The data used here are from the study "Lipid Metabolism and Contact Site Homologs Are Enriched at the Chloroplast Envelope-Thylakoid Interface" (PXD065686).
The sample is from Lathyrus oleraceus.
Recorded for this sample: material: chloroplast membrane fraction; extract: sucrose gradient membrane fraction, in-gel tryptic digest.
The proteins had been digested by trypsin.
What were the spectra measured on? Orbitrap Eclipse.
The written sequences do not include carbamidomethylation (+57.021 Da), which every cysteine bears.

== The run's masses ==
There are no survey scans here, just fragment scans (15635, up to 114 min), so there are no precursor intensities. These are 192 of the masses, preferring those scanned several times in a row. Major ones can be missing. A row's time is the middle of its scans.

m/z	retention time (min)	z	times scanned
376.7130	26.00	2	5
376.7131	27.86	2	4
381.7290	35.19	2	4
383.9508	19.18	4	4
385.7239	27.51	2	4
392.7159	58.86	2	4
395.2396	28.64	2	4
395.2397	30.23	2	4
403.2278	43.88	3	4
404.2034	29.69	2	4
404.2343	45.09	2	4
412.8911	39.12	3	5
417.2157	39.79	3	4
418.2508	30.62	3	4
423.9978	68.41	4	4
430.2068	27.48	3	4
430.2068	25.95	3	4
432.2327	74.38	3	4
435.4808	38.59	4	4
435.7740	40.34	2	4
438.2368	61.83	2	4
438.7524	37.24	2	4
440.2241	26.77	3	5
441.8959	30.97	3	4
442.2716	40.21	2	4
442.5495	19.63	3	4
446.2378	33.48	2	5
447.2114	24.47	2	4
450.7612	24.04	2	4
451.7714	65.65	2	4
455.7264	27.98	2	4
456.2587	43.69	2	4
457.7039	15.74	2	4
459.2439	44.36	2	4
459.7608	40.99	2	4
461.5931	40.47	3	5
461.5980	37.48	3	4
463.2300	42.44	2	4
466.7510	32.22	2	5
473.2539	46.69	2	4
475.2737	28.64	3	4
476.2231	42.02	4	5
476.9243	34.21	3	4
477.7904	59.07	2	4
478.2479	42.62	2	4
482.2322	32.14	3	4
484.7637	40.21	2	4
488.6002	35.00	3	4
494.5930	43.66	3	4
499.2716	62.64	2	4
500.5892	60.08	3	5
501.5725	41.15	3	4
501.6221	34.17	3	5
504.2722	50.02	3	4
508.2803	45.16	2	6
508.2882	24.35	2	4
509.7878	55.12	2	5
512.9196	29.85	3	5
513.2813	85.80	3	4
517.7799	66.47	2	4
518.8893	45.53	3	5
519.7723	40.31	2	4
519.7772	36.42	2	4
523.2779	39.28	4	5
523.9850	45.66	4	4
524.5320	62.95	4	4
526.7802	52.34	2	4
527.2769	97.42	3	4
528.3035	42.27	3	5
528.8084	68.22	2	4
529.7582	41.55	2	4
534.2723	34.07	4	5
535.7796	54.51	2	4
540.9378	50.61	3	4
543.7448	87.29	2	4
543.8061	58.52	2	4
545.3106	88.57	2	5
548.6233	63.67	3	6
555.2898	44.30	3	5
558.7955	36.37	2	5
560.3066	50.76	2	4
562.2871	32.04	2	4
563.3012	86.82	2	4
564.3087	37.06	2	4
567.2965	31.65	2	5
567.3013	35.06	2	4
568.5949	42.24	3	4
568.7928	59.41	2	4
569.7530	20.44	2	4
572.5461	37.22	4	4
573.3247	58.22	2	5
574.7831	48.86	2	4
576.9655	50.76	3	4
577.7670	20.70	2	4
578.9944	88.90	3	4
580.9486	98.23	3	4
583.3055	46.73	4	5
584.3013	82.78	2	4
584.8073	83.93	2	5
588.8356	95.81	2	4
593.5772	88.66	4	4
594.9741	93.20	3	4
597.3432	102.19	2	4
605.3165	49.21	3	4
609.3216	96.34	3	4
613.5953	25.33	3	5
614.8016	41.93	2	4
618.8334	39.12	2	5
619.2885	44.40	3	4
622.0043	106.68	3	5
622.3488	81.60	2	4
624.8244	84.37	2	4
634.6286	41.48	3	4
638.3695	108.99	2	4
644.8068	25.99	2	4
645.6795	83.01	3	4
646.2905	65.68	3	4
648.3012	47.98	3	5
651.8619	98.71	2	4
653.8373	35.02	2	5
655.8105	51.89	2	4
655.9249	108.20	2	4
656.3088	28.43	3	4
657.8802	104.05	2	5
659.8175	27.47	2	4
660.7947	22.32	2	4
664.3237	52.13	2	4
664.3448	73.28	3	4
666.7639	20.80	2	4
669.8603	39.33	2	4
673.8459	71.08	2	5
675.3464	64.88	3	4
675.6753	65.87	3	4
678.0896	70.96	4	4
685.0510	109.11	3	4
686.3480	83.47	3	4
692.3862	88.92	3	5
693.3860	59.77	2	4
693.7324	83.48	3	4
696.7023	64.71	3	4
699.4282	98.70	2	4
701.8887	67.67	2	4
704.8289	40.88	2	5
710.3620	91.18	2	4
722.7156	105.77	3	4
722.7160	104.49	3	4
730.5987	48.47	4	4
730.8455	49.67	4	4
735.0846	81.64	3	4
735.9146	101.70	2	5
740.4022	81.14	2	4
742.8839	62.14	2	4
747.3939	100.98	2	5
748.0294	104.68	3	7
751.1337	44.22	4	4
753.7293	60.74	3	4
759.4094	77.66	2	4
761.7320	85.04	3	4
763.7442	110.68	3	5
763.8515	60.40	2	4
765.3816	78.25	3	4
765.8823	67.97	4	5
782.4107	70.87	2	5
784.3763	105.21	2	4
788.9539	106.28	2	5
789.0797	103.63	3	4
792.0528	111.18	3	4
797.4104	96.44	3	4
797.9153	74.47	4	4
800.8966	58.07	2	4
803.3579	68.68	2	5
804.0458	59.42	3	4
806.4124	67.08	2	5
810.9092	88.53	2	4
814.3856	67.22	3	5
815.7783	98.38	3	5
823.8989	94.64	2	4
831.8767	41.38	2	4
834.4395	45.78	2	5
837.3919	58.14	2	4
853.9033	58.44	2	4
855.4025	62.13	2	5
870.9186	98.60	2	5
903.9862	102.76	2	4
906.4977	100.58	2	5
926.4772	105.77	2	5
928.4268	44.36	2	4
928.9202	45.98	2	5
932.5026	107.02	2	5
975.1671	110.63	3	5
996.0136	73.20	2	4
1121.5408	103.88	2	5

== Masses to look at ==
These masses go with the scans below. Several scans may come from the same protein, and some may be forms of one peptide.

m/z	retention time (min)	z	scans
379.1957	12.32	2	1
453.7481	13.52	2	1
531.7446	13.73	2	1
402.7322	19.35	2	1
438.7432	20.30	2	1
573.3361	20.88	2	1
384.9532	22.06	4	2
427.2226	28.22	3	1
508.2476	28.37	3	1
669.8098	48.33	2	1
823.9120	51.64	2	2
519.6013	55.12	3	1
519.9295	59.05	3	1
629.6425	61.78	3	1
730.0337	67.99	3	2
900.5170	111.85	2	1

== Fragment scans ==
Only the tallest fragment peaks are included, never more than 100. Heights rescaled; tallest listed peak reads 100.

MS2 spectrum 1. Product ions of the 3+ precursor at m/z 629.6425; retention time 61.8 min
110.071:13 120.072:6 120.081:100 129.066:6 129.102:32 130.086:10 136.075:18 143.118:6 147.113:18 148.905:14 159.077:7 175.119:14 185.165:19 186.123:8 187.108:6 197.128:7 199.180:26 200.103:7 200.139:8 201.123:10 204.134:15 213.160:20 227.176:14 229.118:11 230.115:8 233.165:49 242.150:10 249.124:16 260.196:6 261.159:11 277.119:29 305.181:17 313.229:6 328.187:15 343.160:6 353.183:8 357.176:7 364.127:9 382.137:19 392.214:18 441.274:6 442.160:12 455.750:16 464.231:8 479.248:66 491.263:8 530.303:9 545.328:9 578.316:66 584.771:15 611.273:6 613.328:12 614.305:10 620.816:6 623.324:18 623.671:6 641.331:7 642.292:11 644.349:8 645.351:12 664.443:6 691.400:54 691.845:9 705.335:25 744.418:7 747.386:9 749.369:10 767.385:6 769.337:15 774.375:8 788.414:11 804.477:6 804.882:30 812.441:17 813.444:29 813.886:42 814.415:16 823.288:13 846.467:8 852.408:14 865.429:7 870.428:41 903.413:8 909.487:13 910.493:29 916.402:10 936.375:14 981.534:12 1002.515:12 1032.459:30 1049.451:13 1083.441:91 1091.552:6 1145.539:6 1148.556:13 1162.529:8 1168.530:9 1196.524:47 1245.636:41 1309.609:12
Assigned peaks: 110.071 (imm H), 120.081 (imm F), 129.102 (y(1)-H2O+), 130.086 (y(1)-NH3+), 147.113 (y(1)+), 159.077 (internal TG), 185.165 (internal LV-CO), 186.123 (y(2)-H2O+), 187.108 (y(2)-NH3+), 199.180 (internal IL-CO), 201.123 (internal DI-CO), 204.134 (y(2)+), 213.160 (internal LV), 227.176 (internal IL), 229.118 (internal DI), 233.165 (a(2)+), 261.159 (b(2)+), 305.181 (y(3)+), 364.127 (internal EDH-H2O), 382.137 (internal EDH), 392.214 (y(4)+), 441.274 (internal DILV), 442.160 (internal PGGDD), 479.248 (y(5)+), 578.316 (y(6)+), 623.324 (y(13)++), 642.292 (b(5)+), 691.400 (y(7)+), 691.845 (y(14)++), 749.369 (y(15)++), 804.477 (y(8)+), 804.882 (y(16)-H2O++), 813.886 (y(16)++), 870.428 (y(17)++), 1083.441 (b(10)+), 1091.552 (y(11)+), 1168.530 (a(11)+), 1196.524 (b(11)+), 1245.636 (y(13)+), 1309.609 (b(12)+)
Peptide call: FLEDHPGGDDILVSSTGK, 99%
Source protein: Cytochrome b5 heme-binding domain-containing protein (KIW84_076507, A0A9D4VWP6)

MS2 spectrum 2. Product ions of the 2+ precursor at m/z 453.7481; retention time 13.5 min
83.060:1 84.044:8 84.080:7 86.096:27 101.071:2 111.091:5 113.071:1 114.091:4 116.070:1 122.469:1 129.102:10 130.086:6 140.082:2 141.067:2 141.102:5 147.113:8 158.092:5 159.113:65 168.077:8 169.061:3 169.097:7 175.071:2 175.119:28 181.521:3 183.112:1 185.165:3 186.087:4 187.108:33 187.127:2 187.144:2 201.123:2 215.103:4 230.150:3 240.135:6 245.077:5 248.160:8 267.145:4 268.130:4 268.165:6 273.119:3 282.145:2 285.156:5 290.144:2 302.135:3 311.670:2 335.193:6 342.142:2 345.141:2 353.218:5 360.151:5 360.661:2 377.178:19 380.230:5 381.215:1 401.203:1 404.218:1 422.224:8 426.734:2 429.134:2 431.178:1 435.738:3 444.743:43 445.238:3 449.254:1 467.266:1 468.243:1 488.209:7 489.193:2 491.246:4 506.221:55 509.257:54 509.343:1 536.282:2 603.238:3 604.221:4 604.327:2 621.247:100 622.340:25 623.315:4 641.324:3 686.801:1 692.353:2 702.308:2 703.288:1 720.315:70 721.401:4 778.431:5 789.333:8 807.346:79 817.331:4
Assigned peaks: 84.044 (imm Q-NH3), 84.080 (imm K-NH3), 86.096 (imm L/I), 101.071 (a(1)+), 129.102 (y(1)-H2O+), 130.086 (y(1)-NH3+), 147.113 (y(1)+), 158.092 (a(2)+), 168.077 (b(2)-H2O+), 169.061 (b(2)-NH3+), 186.087 (b(2)+), 230.150 (y(2)-H2O+), 248.160 (y(2)+), 267.145 (b(3)-H2O+), 268.130 (b(3)-NH3+), 285.156 (b(3)+), 335.193 (y(3)+), 380.230 (b(4)-H2O+), 381.215 (b(4)-NH3+), 404.218 (y(4)-H2O+), 422.224 (y(4)+), 444.743 (precursor-H2O++), 445.238 (precursor-NH3++), 468.243 (b(5)-NH3+), 491.246 (y(5)-H2O+), 509.257 (y(5)+), 604.327 (y(6)-H2O+), 622.340 (y(6)+), 641.324 (b(7)-H2O+), 721.401 (y(7)+), 778.431 (y(8)+)
Peptide call: QGVISSSTK, 99%
Source protein: Maintenance of Photosystem II under High light 2 C-terminal domain-containing protein (KIW84_041312, A0A9D4X9L1)
Probably mixed in: VSVDESDR (2+), giving 175.119 (y(1)+), 187.108 (b(2)+), 290.144 (y(2)+), 377.178 (y(3)+), 401.203 (b(4)+), 506.221 (y(4)+), 621.247 (y(5)+), 720.315 (y(6)+), 807.346 (y(7)+)

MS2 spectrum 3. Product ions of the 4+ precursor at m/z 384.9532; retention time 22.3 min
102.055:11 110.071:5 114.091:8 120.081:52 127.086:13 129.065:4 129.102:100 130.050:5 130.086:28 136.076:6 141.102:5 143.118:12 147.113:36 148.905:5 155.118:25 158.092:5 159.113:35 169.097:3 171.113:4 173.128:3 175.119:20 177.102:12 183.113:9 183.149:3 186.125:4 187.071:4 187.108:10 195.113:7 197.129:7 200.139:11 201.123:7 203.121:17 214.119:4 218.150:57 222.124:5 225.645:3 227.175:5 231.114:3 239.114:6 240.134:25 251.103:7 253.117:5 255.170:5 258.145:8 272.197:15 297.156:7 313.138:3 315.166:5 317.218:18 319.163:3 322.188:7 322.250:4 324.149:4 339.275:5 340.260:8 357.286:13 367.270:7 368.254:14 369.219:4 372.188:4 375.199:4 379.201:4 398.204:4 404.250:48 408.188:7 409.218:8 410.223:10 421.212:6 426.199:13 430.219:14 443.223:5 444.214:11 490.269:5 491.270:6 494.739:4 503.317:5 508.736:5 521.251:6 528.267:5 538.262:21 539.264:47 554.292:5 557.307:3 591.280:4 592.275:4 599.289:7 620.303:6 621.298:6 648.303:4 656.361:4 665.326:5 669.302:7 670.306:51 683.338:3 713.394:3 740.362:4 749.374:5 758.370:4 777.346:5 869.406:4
Assigned peaks: 102.055 (a(1)+), 120.081 (imm F), 129.102 (y(1)-H2O+), 130.086 (y(1)-NH3+), 147.113 (y(1)+), 159.113 (y(3)++), 200.139 (y(2)-H2O+), 201.123 (y(2)-NH3+), 218.150 (y(2)+), 240.134 (b(2)-H2O+), 258.145 (b(2)+), 297.156 (b(3)-H2O+), 315.166 (b(3)+), 317.218 (y(3)+), 404.250 (y(4)+), 426.199 (b(4)-H2O+), 503.317 (y(5)+), 508.736 (b(9)-H2O++), 554.292 (b(5)-H2O+), 683.338 (b(6)-H2O+), 740.362 (b(7)-H2O+), 758.370 (b(7)+)
Peptide call: EKGEKEGFEVSVAK, 99%
Source protein: dihydrolipoyl dehydrogenase (KIW84_040884, A0A9D4X8H0)

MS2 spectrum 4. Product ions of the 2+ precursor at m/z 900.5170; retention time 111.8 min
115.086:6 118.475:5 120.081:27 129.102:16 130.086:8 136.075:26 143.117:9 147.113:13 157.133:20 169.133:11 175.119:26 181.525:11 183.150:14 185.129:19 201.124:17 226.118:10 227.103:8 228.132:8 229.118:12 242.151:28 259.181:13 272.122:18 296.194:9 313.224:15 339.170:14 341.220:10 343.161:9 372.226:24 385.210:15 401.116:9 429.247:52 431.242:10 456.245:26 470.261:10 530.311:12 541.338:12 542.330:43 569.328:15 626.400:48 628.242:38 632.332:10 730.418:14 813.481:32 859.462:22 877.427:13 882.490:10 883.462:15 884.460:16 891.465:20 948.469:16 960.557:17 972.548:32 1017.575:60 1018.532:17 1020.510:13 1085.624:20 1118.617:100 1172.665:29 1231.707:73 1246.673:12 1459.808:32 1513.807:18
Assigned peaks: 120.081 (imm F), 129.102 (y(1)-H2O+), 130.086 (y(1)-NH3+), 147.113 (y(1)+), 157.133 (a(2)+), 185.129 (b(2)+), 201.124 (internal DI-CO), 226.118 (internal PQ), 229.118 (internal DI), 242.151 (b(3)+), 272.122 (internal GVD), 313.224 (a(4)+), 341.220 (b(4)+), 372.226 (y(3)+), 385.210 (internal IGVD), 429.247 (y(4)+), 456.245 (b(5)+), 541.338 (a(6)+), 542.330 (y(5)+), 569.328 (b(6)+), 730.418 (y(14)++), 813.481 (y(8)+), 960.557 (y(9)+), 1017.575 (y(10)+), 1118.617 (y(11)+), 1231.707 (y(12)+), 1459.808 (y(14)+)
Peptide call: AIGVDILTGFGTILGPQK, 99%
Source protein: dihydrolipoyl dehydrogenase (KIW84_040884, A0A9D4X8H0)

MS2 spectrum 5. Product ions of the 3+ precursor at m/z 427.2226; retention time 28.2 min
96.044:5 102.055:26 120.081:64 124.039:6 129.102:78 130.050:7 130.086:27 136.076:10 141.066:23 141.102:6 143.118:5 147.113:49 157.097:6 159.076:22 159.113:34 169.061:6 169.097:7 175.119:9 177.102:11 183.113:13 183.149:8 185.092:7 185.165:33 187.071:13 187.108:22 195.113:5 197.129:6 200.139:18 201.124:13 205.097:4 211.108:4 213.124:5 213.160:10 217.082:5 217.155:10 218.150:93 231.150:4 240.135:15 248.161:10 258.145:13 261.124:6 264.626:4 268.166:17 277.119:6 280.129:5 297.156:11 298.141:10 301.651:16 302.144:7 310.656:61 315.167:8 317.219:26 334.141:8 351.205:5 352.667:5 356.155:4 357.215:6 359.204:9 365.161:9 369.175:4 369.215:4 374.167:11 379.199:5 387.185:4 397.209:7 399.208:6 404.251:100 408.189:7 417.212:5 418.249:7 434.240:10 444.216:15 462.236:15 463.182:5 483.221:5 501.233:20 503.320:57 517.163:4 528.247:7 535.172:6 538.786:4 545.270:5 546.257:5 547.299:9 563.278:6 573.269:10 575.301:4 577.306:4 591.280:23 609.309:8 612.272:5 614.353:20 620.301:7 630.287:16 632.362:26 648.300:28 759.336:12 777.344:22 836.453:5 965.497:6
Against scan 3, this peptide measures about 257.14 Da lighter. Shared peaks include scan 3's y(1)+, y(2)+, y(3)+, y(3)++, y(4)+ and y(5)+. Shifted by that mass: scan 3's b(7)+ to 501.233 (b(5)+ here).
Assigned peaks: 102.055 (imm E), 120.081 (imm F), 129.102 (y(1)-H2O+), 130.086 (y(1)-NH3+), 147.113 (y(1)+), 159.076 (a(2)+), 159.113 (y(3)++), 169.061 (b(2)-H2O+), 169.097 (internal VS-H2O), 177.102 (internal GF-CO), 187.071 (b(2)+), 187.108 (internal VS), 200.139 (y(2)-H2O+), 201.124 (y(2)-NH3+), 205.097 (internal GF), 218.150 (y(2)+), 240.135 (internal EK-H2O), 258.145 (internal EK), 277.119 (internal FE), 297.156 (b(3)-H2O+), 298.141 (b(3)-NH3+), 315.167 (b(3)+), 317.219 (y(3)+), 334.141 (internal EGF), 357.215 (internal VSVA), 369.175 (internal EKE-H2O), 387.185 (internal EKE), 404.251 (y(4)+), 462.236 (internal KEGF), 463.182 (internal EGFE), 483.221 (b(5)-H2O+), 501.233 (b(5)+), 503.320 (y(5)+), 538.786 (y(10)-NH3++), 547.299 (y(10)++), 614.353 (y(6)-H2O+), 620.301 (a(6)+), 630.287 (b(6)-H2O+), 632.362 (y(6)+), 648.300 (b(6)+), 759.336 (b(7)-H2O+), 777.344 (b(7)+), 836.453 (y(8)+), 965.497 (y(9)+)
Peptide call: GEKEGFEVSVAK, 99%
Source protein: dihydrolipoyl dehydrogenase (KIW84_040884, A0A9D4X8H0)

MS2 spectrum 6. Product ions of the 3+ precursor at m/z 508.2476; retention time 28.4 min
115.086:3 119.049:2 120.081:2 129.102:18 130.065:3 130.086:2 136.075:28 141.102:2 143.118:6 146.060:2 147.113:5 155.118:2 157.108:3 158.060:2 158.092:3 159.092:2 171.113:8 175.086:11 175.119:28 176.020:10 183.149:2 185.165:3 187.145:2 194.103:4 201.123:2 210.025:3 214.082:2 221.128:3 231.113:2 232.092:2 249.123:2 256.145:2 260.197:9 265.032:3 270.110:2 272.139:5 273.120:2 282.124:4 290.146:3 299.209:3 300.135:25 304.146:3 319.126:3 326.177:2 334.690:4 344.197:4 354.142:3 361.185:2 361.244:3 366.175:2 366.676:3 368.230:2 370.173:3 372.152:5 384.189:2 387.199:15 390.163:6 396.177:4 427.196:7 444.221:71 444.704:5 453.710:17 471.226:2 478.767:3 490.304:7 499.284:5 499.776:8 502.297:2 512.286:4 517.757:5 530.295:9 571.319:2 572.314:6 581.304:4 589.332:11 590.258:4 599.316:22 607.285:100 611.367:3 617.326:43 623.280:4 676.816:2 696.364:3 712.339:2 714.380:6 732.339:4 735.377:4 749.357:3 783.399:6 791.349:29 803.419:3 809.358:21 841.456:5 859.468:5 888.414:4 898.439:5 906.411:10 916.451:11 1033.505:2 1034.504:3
Assigned peaks: -
Peptide call: none found

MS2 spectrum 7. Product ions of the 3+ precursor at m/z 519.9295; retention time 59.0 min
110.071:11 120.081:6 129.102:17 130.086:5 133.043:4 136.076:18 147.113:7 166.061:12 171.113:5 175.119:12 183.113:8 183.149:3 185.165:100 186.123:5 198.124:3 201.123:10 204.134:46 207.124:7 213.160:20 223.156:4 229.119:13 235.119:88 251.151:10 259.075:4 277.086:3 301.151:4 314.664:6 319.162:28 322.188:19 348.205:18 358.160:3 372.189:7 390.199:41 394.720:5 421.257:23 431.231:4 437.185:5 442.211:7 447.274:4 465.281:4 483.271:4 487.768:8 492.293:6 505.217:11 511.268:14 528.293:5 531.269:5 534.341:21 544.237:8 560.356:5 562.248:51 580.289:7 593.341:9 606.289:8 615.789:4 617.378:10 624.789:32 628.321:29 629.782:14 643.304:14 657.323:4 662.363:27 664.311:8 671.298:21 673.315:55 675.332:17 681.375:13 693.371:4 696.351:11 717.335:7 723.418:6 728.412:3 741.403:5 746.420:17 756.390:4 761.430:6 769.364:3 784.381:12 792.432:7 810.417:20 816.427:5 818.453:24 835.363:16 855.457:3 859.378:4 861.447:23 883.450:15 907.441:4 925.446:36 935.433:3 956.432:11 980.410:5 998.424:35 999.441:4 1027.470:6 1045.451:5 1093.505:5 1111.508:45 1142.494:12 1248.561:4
Assigned peaks: 110.071 (imm H), 129.102 (y(1)-H2O+), 130.086 (y(1)-NH3+), 133.043 (imm C(cam)), 136.076 (imm Y), 147.113 (y(1)+), 171.113 (internal IG), 185.165 (a(2)+), 186.123 (y(2)-H2O+), 204.134 (y(2)+), 207.124 (internal PH-CO), 213.160 (b(2)+), 223.156 (internal HL-CO), 235.119 (internal PH), 251.151 (internal HL), 301.151 (y(3)-H2O+), 319.162 (y(3)+), 348.205 (internal PHL), 372.189 (y(4)-H2O+), 390.199 (y(4)+), 437.185 (internal LYC), 447.274 (b(4)+), 511.268 (internal PHLY), 544.237 (y(6)-H2O+), 560.356 (b(5)+), 562.248 (y(6)+), 615.789 (y(11)-H2O++), 624.789 (y(11)++), 657.323 (y(7)-H2O+), 664.311 (y(12)-H2O++), 671.298 (internal PHLYC), 673.315 (y(12)++), 675.332 (y(7)+), 723.418 (b(6)+), 784.381 (internal PHLYCI), 835.363 (y(8)+), 855.457 (a(7)+), 883.450 (b(7)+), 980.410 (y(9)-H2O+), 998.424 (y(9)+), 1093.505 (y(10)-H2O+), 1111.508 (y(10)+), 1248.561 (y(11)+)
Peptide call: LVPHLYCIGDAN[+0.9840]GK, 99%
Source protein: dihydrolipoyl dehydrogenase (KIW84_040884, A0A9D4X8H0)

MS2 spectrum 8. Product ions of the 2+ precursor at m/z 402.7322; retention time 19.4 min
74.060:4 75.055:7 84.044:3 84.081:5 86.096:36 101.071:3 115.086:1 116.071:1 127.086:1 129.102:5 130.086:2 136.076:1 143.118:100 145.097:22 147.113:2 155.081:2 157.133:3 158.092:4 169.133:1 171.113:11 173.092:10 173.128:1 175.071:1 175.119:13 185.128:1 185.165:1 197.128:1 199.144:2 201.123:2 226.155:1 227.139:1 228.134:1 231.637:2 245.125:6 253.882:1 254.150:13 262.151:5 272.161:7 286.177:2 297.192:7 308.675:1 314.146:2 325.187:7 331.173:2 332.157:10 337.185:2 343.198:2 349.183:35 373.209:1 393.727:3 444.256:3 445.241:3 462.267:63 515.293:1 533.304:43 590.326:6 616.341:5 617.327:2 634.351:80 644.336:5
Assigned peaks: 74.060 (imm T), 86.096 (imm L/I), 143.118 (a(2)+), 145.097 (internal TA-CO), 155.081 (internal TA-H2O), 157.133 (internal AI-CO), 158.092 (y(1)-NH3+), 171.113 (b(2)+), 173.092 (internal TA), 173.128 (internal IS-CO), 175.071 (internal SS), 175.119 (y(1)+), 185.128 (internal AI), 201.123 (internal IS), 231.637 (y(4)++), 245.125 (y(2)-NH3+), 254.150 (b(3)-H2O+), 262.151 (y(2)+), 272.161 (b(3)+), 286.177 (internal ITA), 308.675 (y(6)-H2O++), 325.187 (b(4)-H2O+), 331.173 (y(3)-H2O+), 332.157 (y(3)-NH3+), 343.198 (b(4)+), 349.183 (y(3)+), 373.209 (internal TAIS), 393.727 (precursor-H2O++), 444.256 (y(4)-H2O+), 445.241 (y(4)-NH3+), 462.267 (y(4)+), 515.293 (y(5)-H2O+), 533.304 (y(5)+), 616.341 (y(6)-H2O+), 617.327 (y(6)-NH3+), 634.351 (y(6)+)
Peptide call: GITAISSR, 99%
Source protein: peptidylprolyl isomerase (KIW84_050279, A0A9D4WL78)

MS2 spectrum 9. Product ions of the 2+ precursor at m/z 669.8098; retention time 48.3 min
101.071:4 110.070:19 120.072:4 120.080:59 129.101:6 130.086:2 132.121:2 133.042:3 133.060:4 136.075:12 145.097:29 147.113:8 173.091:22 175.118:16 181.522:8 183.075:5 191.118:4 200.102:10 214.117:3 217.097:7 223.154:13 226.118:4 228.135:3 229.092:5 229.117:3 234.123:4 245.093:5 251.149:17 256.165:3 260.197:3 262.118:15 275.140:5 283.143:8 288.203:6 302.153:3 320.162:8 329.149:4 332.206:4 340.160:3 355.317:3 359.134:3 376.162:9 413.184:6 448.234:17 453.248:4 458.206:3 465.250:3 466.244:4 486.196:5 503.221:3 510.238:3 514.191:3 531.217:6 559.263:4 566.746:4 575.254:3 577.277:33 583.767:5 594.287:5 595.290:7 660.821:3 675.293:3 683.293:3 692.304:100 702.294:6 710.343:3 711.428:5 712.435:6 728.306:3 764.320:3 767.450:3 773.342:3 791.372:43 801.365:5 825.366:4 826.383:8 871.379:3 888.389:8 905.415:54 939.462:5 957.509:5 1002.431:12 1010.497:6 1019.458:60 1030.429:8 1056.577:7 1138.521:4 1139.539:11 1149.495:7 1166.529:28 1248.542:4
Assigned peaks: 120.080 (imm F), 133.042 (imm C(cam)), 145.097 (a(2)+), 173.091 (b(2)+), 175.118 (y(1)+), 214.117 (internal NV), 229.092 (internal NN), 234.123 (internal FN-CO), 262.118 (internal FN), 288.203 (y(2)+), 302.153 (b(3)-H2O+), 320.162 (b(3)+), 376.162 (internal FNN), 448.234 (y(3)+), 510.238 (y(8)++), 531.217 (b(5)-NH3+), 559.263 (y(4)-H2O+), 575.254 (y(9)-NH3++), 577.277 (y(4)+), 583.767 (y(9)++), 692.304 (y(5)+), 791.372 (y(6)+), 888.389 (y(7)-NH3+), 905.415 (y(7)+), 1002.431 (y(8)-NH3+), 1019.458 (y(8)+), 1149.495 (y(9)-NH3+), 1166.529 (y(9)+)
Peptide call: TAFNNVDECLR, 99%
Source protein: DUF7880 domain-containing protein (KIW84_051205, A0A9D4WKL1)

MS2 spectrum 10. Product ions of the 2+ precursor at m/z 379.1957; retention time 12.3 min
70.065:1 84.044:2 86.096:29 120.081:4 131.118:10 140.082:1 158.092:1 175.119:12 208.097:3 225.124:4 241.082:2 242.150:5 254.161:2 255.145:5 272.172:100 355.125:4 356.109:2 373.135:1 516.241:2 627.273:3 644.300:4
Assigned peaks: -
Peptide call: unknown

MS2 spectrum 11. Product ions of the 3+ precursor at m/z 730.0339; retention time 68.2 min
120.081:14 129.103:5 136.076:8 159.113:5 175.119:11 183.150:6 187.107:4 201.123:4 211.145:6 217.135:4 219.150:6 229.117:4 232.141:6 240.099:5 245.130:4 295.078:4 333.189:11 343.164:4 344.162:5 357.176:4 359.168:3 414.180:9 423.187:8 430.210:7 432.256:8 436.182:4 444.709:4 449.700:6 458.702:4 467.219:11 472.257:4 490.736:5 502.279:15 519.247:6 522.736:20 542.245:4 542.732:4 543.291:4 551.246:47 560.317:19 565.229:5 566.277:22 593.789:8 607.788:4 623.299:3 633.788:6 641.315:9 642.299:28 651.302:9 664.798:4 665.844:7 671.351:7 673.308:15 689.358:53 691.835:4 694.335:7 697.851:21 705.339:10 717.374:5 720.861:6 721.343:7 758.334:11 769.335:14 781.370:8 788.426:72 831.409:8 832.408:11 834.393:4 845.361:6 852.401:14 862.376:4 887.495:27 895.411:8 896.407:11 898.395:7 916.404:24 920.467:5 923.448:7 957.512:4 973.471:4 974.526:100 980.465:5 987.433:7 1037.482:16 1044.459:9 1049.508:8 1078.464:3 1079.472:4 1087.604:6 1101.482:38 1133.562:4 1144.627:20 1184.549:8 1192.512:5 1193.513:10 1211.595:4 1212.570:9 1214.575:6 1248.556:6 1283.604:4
Assigned peaks: 159.113 (internal SV-CO), 175.119 (y(1)+), 187.107 (internal SV), 201.123 (internal IS), 229.117 (internal VE), 232.141 (y(2)+), 295.078 (b(2)+), 333.189 (y(3)+), 344.162 (b(3)-CH4SO+), 357.176 (internal VEQ), 414.180 (b(8)-H2O++), 423.187 (b(8)++), 432.256 (y(4)+), 449.700 (b(9)-H2O++), 458.702 (b(9)++), 522.736 (b(10)++), 542.245 (b(11)-H2O++), 542.732 (b(11)-NH3++), 543.291 (y(5)-NH3+), 551.246 (b(11)++), 560.317 (y(5)+), 607.788 (b(12)++), 623.299 (b(6)-CH4SO+), 642.299 (b(13)-H2O++), 651.302 (b(13)++), 671.351 (y(6)-H2O+), 689.358 (y(6)+), 691.835 (b(14)-H2O++), 694.335 (b(7)-CH4SO+), 758.334 (b(7)+), 781.370 (b(8)-CH4SO+), 788.426 (y(7)+), 845.361 (b(8)+), 852.401 (b(9)-CH4SO+), 887.495 (y(8)+), 898.395 (b(9)-H2O+), 916.404 (b(9)+), 957.512 (y(9)-NH3+), 974.526 (y(9)+), 980.465 (b(10)-CH4SO+), 1037.482 (b(11)-CH4SO+), 1044.459 (b(10)+), 1087.604 (y(10)+), 1101.482 (b(11)+), 1144.627 (y(11)+), 1214.575 (b(12)+), 1283.604 (b(13)-H2O+)
Peptide call: M[+15.9949]M[+15.9949]LAHAASAQGISVVEQVTGR, 99%
Source protein: dihydrolipoyl dehydrogenase (KIW84_040884, A0A9D4X8H0)

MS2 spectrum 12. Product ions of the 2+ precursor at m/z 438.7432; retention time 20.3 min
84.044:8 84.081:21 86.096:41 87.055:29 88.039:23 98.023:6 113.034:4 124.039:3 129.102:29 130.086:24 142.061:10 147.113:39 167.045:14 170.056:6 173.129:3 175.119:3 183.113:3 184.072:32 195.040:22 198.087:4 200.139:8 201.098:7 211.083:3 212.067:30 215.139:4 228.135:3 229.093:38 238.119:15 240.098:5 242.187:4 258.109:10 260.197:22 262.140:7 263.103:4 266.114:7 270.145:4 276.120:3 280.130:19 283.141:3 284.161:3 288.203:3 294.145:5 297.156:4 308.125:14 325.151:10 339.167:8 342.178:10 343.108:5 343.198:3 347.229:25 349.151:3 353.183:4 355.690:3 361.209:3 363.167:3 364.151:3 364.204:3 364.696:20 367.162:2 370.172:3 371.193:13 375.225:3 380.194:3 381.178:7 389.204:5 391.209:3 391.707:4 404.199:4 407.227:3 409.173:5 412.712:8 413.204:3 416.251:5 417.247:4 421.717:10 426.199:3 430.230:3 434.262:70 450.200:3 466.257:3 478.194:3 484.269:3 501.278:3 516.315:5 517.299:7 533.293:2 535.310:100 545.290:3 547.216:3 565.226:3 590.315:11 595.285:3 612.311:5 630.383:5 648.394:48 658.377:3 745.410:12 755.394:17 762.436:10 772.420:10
Assigned peaks: 84.081 (imm K-NH3), 86.096 (imm L/I), 87.055 (a(1)+), 129.102 (y(1)-H2O+), 130.086 (y(1)-NH3+), 147.113 (y(1)+), 200.139 (internal NL-CO), 201.098 (a(2)+), 211.083 (b(2)-H2O+), 212.067 (b(2)-NH3+), 215.139 (internal LT), 228.135 (internal NL), 229.093 (b(2)+), 242.187 (y(2)-H2O+), 258.109 (internal TSS-H2O), 260.197 (y(2)+), 276.120 (internal TSS), 325.151 (b(3)-NH3+), 342.178 (b(3)+), 347.229 (y(3)+), 389.204 (internal LTSS), 416.251 (y(4)-H2O+), 426.199 (b(4)-NH3+), 430.230 (precursor-NH3++), 434.262 (y(4)+), 517.299 (y(5)-H2O+), 535.310 (y(5)+), 630.383 (y(6)-H2O+), 648.394 (y(6)+), 745.410 (y(7)-NH3+), 762.436 (y(7)+)
Peptide call: NNLTSSLK, 99%
Source protein: dihydrolipoyl dehydrogenase (KIW84_040884, A0A9D4X8H0)
Probably mixed in: KNPGSQIGSAIDK (3+), giving 262.140 (y(2)+), 375.225 (y(3)+), 533.293 (y(5)+), 590.315 (y(6)+), 612.311 (b(6)+)

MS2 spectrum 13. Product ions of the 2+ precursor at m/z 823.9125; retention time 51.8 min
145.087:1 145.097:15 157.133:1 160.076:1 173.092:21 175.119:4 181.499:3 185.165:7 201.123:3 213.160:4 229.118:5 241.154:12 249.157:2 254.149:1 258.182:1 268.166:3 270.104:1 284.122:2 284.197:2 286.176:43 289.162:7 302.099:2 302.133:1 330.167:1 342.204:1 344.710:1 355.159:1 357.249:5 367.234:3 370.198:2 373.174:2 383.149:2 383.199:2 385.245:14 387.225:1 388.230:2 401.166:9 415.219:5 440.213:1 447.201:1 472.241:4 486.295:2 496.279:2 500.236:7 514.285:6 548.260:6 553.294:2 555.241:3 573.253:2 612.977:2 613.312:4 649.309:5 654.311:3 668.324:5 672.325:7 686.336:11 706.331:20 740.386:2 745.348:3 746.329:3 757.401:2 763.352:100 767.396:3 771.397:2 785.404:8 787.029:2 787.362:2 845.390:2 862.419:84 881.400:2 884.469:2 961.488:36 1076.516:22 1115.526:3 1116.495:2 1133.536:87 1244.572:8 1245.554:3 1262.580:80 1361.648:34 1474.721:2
Assigned peaks: 145.097 (a(2)+), 173.092 (b(2)+), 175.119 (y(1)+), 185.165 (internal IV-CO), 201.123 (internal VE-CO), 213.160 (internal IV), 229.118 (internal VE), 258.182 (a(3)+), 268.166 (b(3)-H2O+), 284.197 (internal AIV), 286.176 (b(3)+), 289.162 (y(2)+), 302.099 (internal EGD), 342.204 (internal IVE), 357.249 (a(4)+), 367.234 (b(4)-H2O+), 385.245 (b(4)+), 388.230 (y(3)+), 401.166 (internal VEGD), 472.241 (y(9)-H2O++), 486.295 (a(5)+), 496.279 (b(5)-H2O+), 514.285 (b(5)+), 548.260 (y(4)+), 553.294 (b(6)-H2O+), 649.309 (y(5)+), 668.324 (b(7)-H2O+), 672.325 (y(13)-H2O++), 686.336 (b(7)+), 706.331 (y(6)+), 745.348 (y(7)-H2O+), 746.329 (y(7)-NH3+), 763.352 (y(7)+), 767.396 (b(8)-H2O+), 785.404 (b(8)+), 845.390 (y(8)-NH3+), 862.419 (y(8)+), 884.469 (b(9)+), 961.488 (y(9)+), 1076.516 (y(10)+), 1115.526 (y(11)-H2O+), 1133.536 (y(11)+), 1244.572 (y(12)-H2O+), 1245.554 (y(12)-NH3+), 1262.580 (y(12)+), 1361.648 (y(13)+), 1474.721 (y(14)+)
Peptide call: TAIVEGDVVGGTCVNR, 99%
Source protein: dihydrolipoyl dehydrogenase (KIW84_040884, A0A9D4X8H0)

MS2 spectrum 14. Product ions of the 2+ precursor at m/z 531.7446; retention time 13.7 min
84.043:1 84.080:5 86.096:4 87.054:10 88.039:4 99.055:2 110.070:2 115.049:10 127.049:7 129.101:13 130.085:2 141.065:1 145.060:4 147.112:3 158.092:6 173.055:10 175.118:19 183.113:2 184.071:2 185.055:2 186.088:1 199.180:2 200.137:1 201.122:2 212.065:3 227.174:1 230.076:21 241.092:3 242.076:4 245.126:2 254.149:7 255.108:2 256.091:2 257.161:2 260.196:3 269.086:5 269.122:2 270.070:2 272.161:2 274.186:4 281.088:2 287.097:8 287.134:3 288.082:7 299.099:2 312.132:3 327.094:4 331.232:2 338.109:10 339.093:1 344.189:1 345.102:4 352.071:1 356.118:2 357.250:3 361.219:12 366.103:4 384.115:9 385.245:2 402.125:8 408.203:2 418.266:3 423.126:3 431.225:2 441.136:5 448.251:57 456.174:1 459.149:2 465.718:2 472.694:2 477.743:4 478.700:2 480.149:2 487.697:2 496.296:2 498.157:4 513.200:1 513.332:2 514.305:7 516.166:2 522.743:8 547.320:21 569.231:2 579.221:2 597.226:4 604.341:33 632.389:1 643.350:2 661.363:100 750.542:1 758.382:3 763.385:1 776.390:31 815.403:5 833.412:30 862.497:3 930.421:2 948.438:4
Assigned peaks: 87.054 (a(2)+), 88.039 (imm D), 115.049 (b(2)+), 145.060 (internal GD-CO), 158.092 (y(1)-NH3+), 173.055 (internal GD), 175.118 (y(1)+), 212.065 (b(3)-H2O+), 230.076 (b(3)+), 257.161 (y(2)-NH3+), 269.086 (b(4)-H2O+), 274.186 (y(2)+), 287.097 (b(4)+), 288.082 (internal DGD), 344.189 (y(3)-NH3+), 345.102 (internal GDGD), 361.219 (y(3)+), 384.115 (b(5)-H2O+), 402.125 (b(5)+), 408.203 (y(9)-H2O++), 431.225 (y(4)-NH3+), 441.136 (b(6)-H2O+), 448.251 (y(4)+), 459.149 (b(6)+), 465.718 (y(10)-H2O++), 498.157 (b(7)-H2O+), 516.166 (b(7)+), 522.743 (precursor-H2O++), 547.320 (y(5)+), 597.226 (b(8)-H2O+), 604.341 (y(6)+), 643.350 (y(7)-H2O+), 661.363 (y(7)+), 758.382 (y(8)-H2O+), 776.390 (y(8)+), 815.403 (y(9)-H2O+), 833.412 (y(9)+), 930.421 (y(10)-H2O+), 948.438 (y(10)+)
Peptide call: GGDGDGGVSSVR, 99%
Source protein: coproporphyrinogen oxidase (KIW84_020037, A0A9D4Y9E5)

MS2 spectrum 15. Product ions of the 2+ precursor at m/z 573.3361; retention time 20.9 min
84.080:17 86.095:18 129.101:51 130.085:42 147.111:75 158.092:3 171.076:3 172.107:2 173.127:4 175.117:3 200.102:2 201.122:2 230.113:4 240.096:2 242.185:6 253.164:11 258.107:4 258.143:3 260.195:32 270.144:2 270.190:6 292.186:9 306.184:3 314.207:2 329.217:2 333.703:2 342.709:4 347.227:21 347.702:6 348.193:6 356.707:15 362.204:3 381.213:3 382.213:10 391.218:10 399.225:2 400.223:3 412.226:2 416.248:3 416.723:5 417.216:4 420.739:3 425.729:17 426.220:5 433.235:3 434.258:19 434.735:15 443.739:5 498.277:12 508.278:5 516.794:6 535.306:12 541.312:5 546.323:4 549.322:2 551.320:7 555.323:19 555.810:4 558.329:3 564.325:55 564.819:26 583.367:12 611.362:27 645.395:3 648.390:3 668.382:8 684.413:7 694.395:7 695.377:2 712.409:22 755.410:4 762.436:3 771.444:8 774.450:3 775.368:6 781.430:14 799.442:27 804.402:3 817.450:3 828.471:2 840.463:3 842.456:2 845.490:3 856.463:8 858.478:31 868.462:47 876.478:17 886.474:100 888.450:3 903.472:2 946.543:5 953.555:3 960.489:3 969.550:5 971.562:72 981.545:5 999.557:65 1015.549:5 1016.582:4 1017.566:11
Relative to scan 12, the neutral mass is about 269.19 Da heavier. Recurring here: that scan's y(1)+, y(2)+, y(3)+, y(4)+, y(5)+, y(6)+ and y(7)+. Moved by the same mass: scan 12's b(2)+ to 498.277 (b(4)+ here), b(3)+ to 611.362 (b(5)+ here).
Assigned peaks: 84.080 (imm K-NH3), 86.095 (imm L/I), 129.101 (y(1)-H2O+), 130.085 (y(1)-NH3+), 147.111 (y(1)+), 173.127 (internal SL-CO), 201.122 (internal SL), 242.185 (y(2)-H2O+), 253.164 (b(2)-NH3+), 260.195 (y(2)+), 270.190 (b(2)+), 306.184 (b(5)++), 329.217 (y(3)-H2O+), 347.227 (y(3)+), 347.702 (b(6)-H2O++), 348.193 (b(6)-NH3++), 356.707 (b(6)++), 391.218 (b(7)-H2O++), 400.223 (b(7)++), 416.248 (y(4)-H2O+), 434.258 (y(4)+), 434.735 (b(8)-H2O++), 443.739 (b(8)++), 498.277 (b(4)+), 508.278 (y(9)-NH3++), 516.794 (y(9)++), 535.306 (y(5)+), 564.325 (precursor-H2O++), 564.819 (precursor-NH3++), 583.367 (a(5)+), 611.362 (b(5)+), 648.390 (y(6)+), 684.413 (a(6)+), 694.395 (b(6)-H2O+), 695.377 (b(6)-NH3+), 712.409 (b(6)+), 762.436 (y(7)+), 771.444 (a(7)+), 781.430 (b(7)-H2O+), 799.442 (b(7)+), 858.478 (a(8)+), 868.462 (b(8)-H2O+), 876.478 (y(8)+), 886.474 (b(8)+), 971.562 (a(9)+), 981.545 (b(9)-H2O+), 999.557 (b(9)+), 1015.549 (y(9)-NH3+)
Peptide call: IRNNLTSSLK, 99%
Source protein: dihydrolipoyl dehydrogenase (KIW84_040884, A0A9D4X8H0)

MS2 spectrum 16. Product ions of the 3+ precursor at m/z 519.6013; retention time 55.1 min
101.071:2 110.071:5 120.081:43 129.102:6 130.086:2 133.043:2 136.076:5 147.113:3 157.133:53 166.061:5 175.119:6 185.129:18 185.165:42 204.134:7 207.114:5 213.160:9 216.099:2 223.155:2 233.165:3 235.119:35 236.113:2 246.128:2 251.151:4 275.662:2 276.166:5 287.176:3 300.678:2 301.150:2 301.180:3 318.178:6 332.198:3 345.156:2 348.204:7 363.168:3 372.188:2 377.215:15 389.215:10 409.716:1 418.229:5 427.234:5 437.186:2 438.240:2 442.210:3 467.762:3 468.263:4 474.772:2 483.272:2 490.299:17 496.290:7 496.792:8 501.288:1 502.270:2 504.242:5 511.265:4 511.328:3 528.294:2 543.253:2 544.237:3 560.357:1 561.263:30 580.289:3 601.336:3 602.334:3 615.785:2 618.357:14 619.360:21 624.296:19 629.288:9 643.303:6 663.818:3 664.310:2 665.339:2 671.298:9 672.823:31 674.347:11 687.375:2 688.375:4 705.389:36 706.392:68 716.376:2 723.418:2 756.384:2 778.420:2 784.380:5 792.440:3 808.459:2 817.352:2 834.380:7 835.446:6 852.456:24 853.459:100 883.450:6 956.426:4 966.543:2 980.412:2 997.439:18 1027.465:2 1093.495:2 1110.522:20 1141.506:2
Against scan 7, the neutral mass is about 0.98 Da lighter. Shared peaks include scan 7's b(2)+, b(5)+, b(6)+, b(7)+, y(1)+ and y(2)+. Moved by the same mass: that scan's y(3)+ to 318.178, y(4)+ to 389.215, y(6)+ to 561.263, y(7)+ to 674.347, y(8)+ to 834.380.
Assigned peaks: 110.071 (imm H), 129.102 (y(1)-H2O+), 130.086 (y(1)-NH3+), 133.043 (imm C(cam)), 136.076 (imm Y), 147.113 (y(1)+), 185.165 (a(2)+), 204.134 (y(2)+), 213.160 (b(2)+), 301.150 (y(3)-NH3+), 318.178 (y(3)+), 348.204 (internal PHL), 372.188 (y(4)-NH3+), 389.215 (y(4)+), 437.186 (internal LYC), 504.242 (y(5)+), 511.265 (internal PHLY), 543.253 (y(6)-H2O+), 544.237 (y(6)-NH3+), 560.357 (b(5)+), 561.263 (y(6)+), 615.785 (y(11)-NH3++), 624.296 (y(11)++), 663.818 (y(12)-H2O++), 664.310 (y(12)-NH3++), 671.298 (internal PHLYC), 672.823 (y(12)++), 674.347 (y(7)+), 723.418 (b(6)+), 784.380 (internal PHLYCI), 817.352 (y(8)-NH3+), 834.380 (y(8)+), 883.450 (b(7)+), 980.412 (y(9)-NH3+), 997.439 (y(9)+), 1093.495 (y(10)-NH3+), 1110.522 (y(10)+)
Peptide call: LVPHLYCIGDANGK, 99%
Source protein: dihydrolipoyl dehydrogenase (KIW84_040884, A0A9D4X8H0)
Probably mixed in: ALFSQITTR (2+), giving 175.119 (y(1)+), 185.129 (b(2)+), 276.166 (y(2)+), 332.198 (b(3)+), 377.215 (y(3)+), 490.299 (y(4)+), 618.357 (y(5)+), 705.389 (y(6)+), 852.456 (y(7)+)

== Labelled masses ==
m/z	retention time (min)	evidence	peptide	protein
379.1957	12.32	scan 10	not assigned	-
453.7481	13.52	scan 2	QGVISSSTK	Maintenance of Photosystem II under High light 2 C-terminal domain-containing protein (A0A9D4X9L1)
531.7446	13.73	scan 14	GGDGDGGVSSVR	coproporphyrinogen oxidase (A0A9D4Y9E5)
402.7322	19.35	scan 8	GITAISSR	peptidylprolyl isomerase (A0A9D4WL78)
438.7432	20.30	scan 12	NNLTSSLK	dihydrolipoyl dehydrogenase (A0A9D4X8H0)
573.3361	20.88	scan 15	IRNNLTSSLK	dihydrolipoyl dehydrogenase (A0A9D4X8H0)
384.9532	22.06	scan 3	EKGEKEGFEVSVAK	dihydrolipoyl dehydrogenase (A0A9D4X8H0)
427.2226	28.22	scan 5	GEKEGFEVSVAK	dihydrolipoyl dehydrogenase (A0A9D4X8H0)
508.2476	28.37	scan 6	not assigned	-
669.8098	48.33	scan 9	TAFNNVDECLR	DUF7880 domain-containing protein (A0A9D4WKL1)
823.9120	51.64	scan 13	TAIVEGDVVGGTCVNR	dihydrolipoyl dehydrogenase (A0A9D4X8H0)
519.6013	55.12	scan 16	LVPHLYCIGDANGK	dihydrolipoyl dehydrogenase (A0A9D4X8H0)
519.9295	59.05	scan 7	LVPHLYCIGDAN[+0.9840]GK	dihydrolipoyl dehydrogenase (A0A9D4X8H0)
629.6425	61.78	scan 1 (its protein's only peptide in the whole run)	FLEDHPGGDDILVSSTGK	Cytochrome b5 heme-binding domain-containing protein (A0A9D4VWP6) (rests on one peptide)
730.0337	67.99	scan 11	M[+15.9949]M[+15.9949]LAHAASAQGISVVEQVTGR	dihydrolipoyl dehydrogenase (A0A9D4X8H0)
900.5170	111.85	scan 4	AIGVDILTGFGTILGPQK	dihydrolipoyl dehydrogenase (A0A9D4X8H0)

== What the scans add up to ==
- Scans 3, 4, 5, 7, 11, 12, 13, 15 and 16: 8 peptides of dihydrolipoyl dehydrogenase (KIW84_040884, A0A9D4X8H0). These scans cover residues 108-123, 175-202, 391-425 and 456-469 of its 566 residues.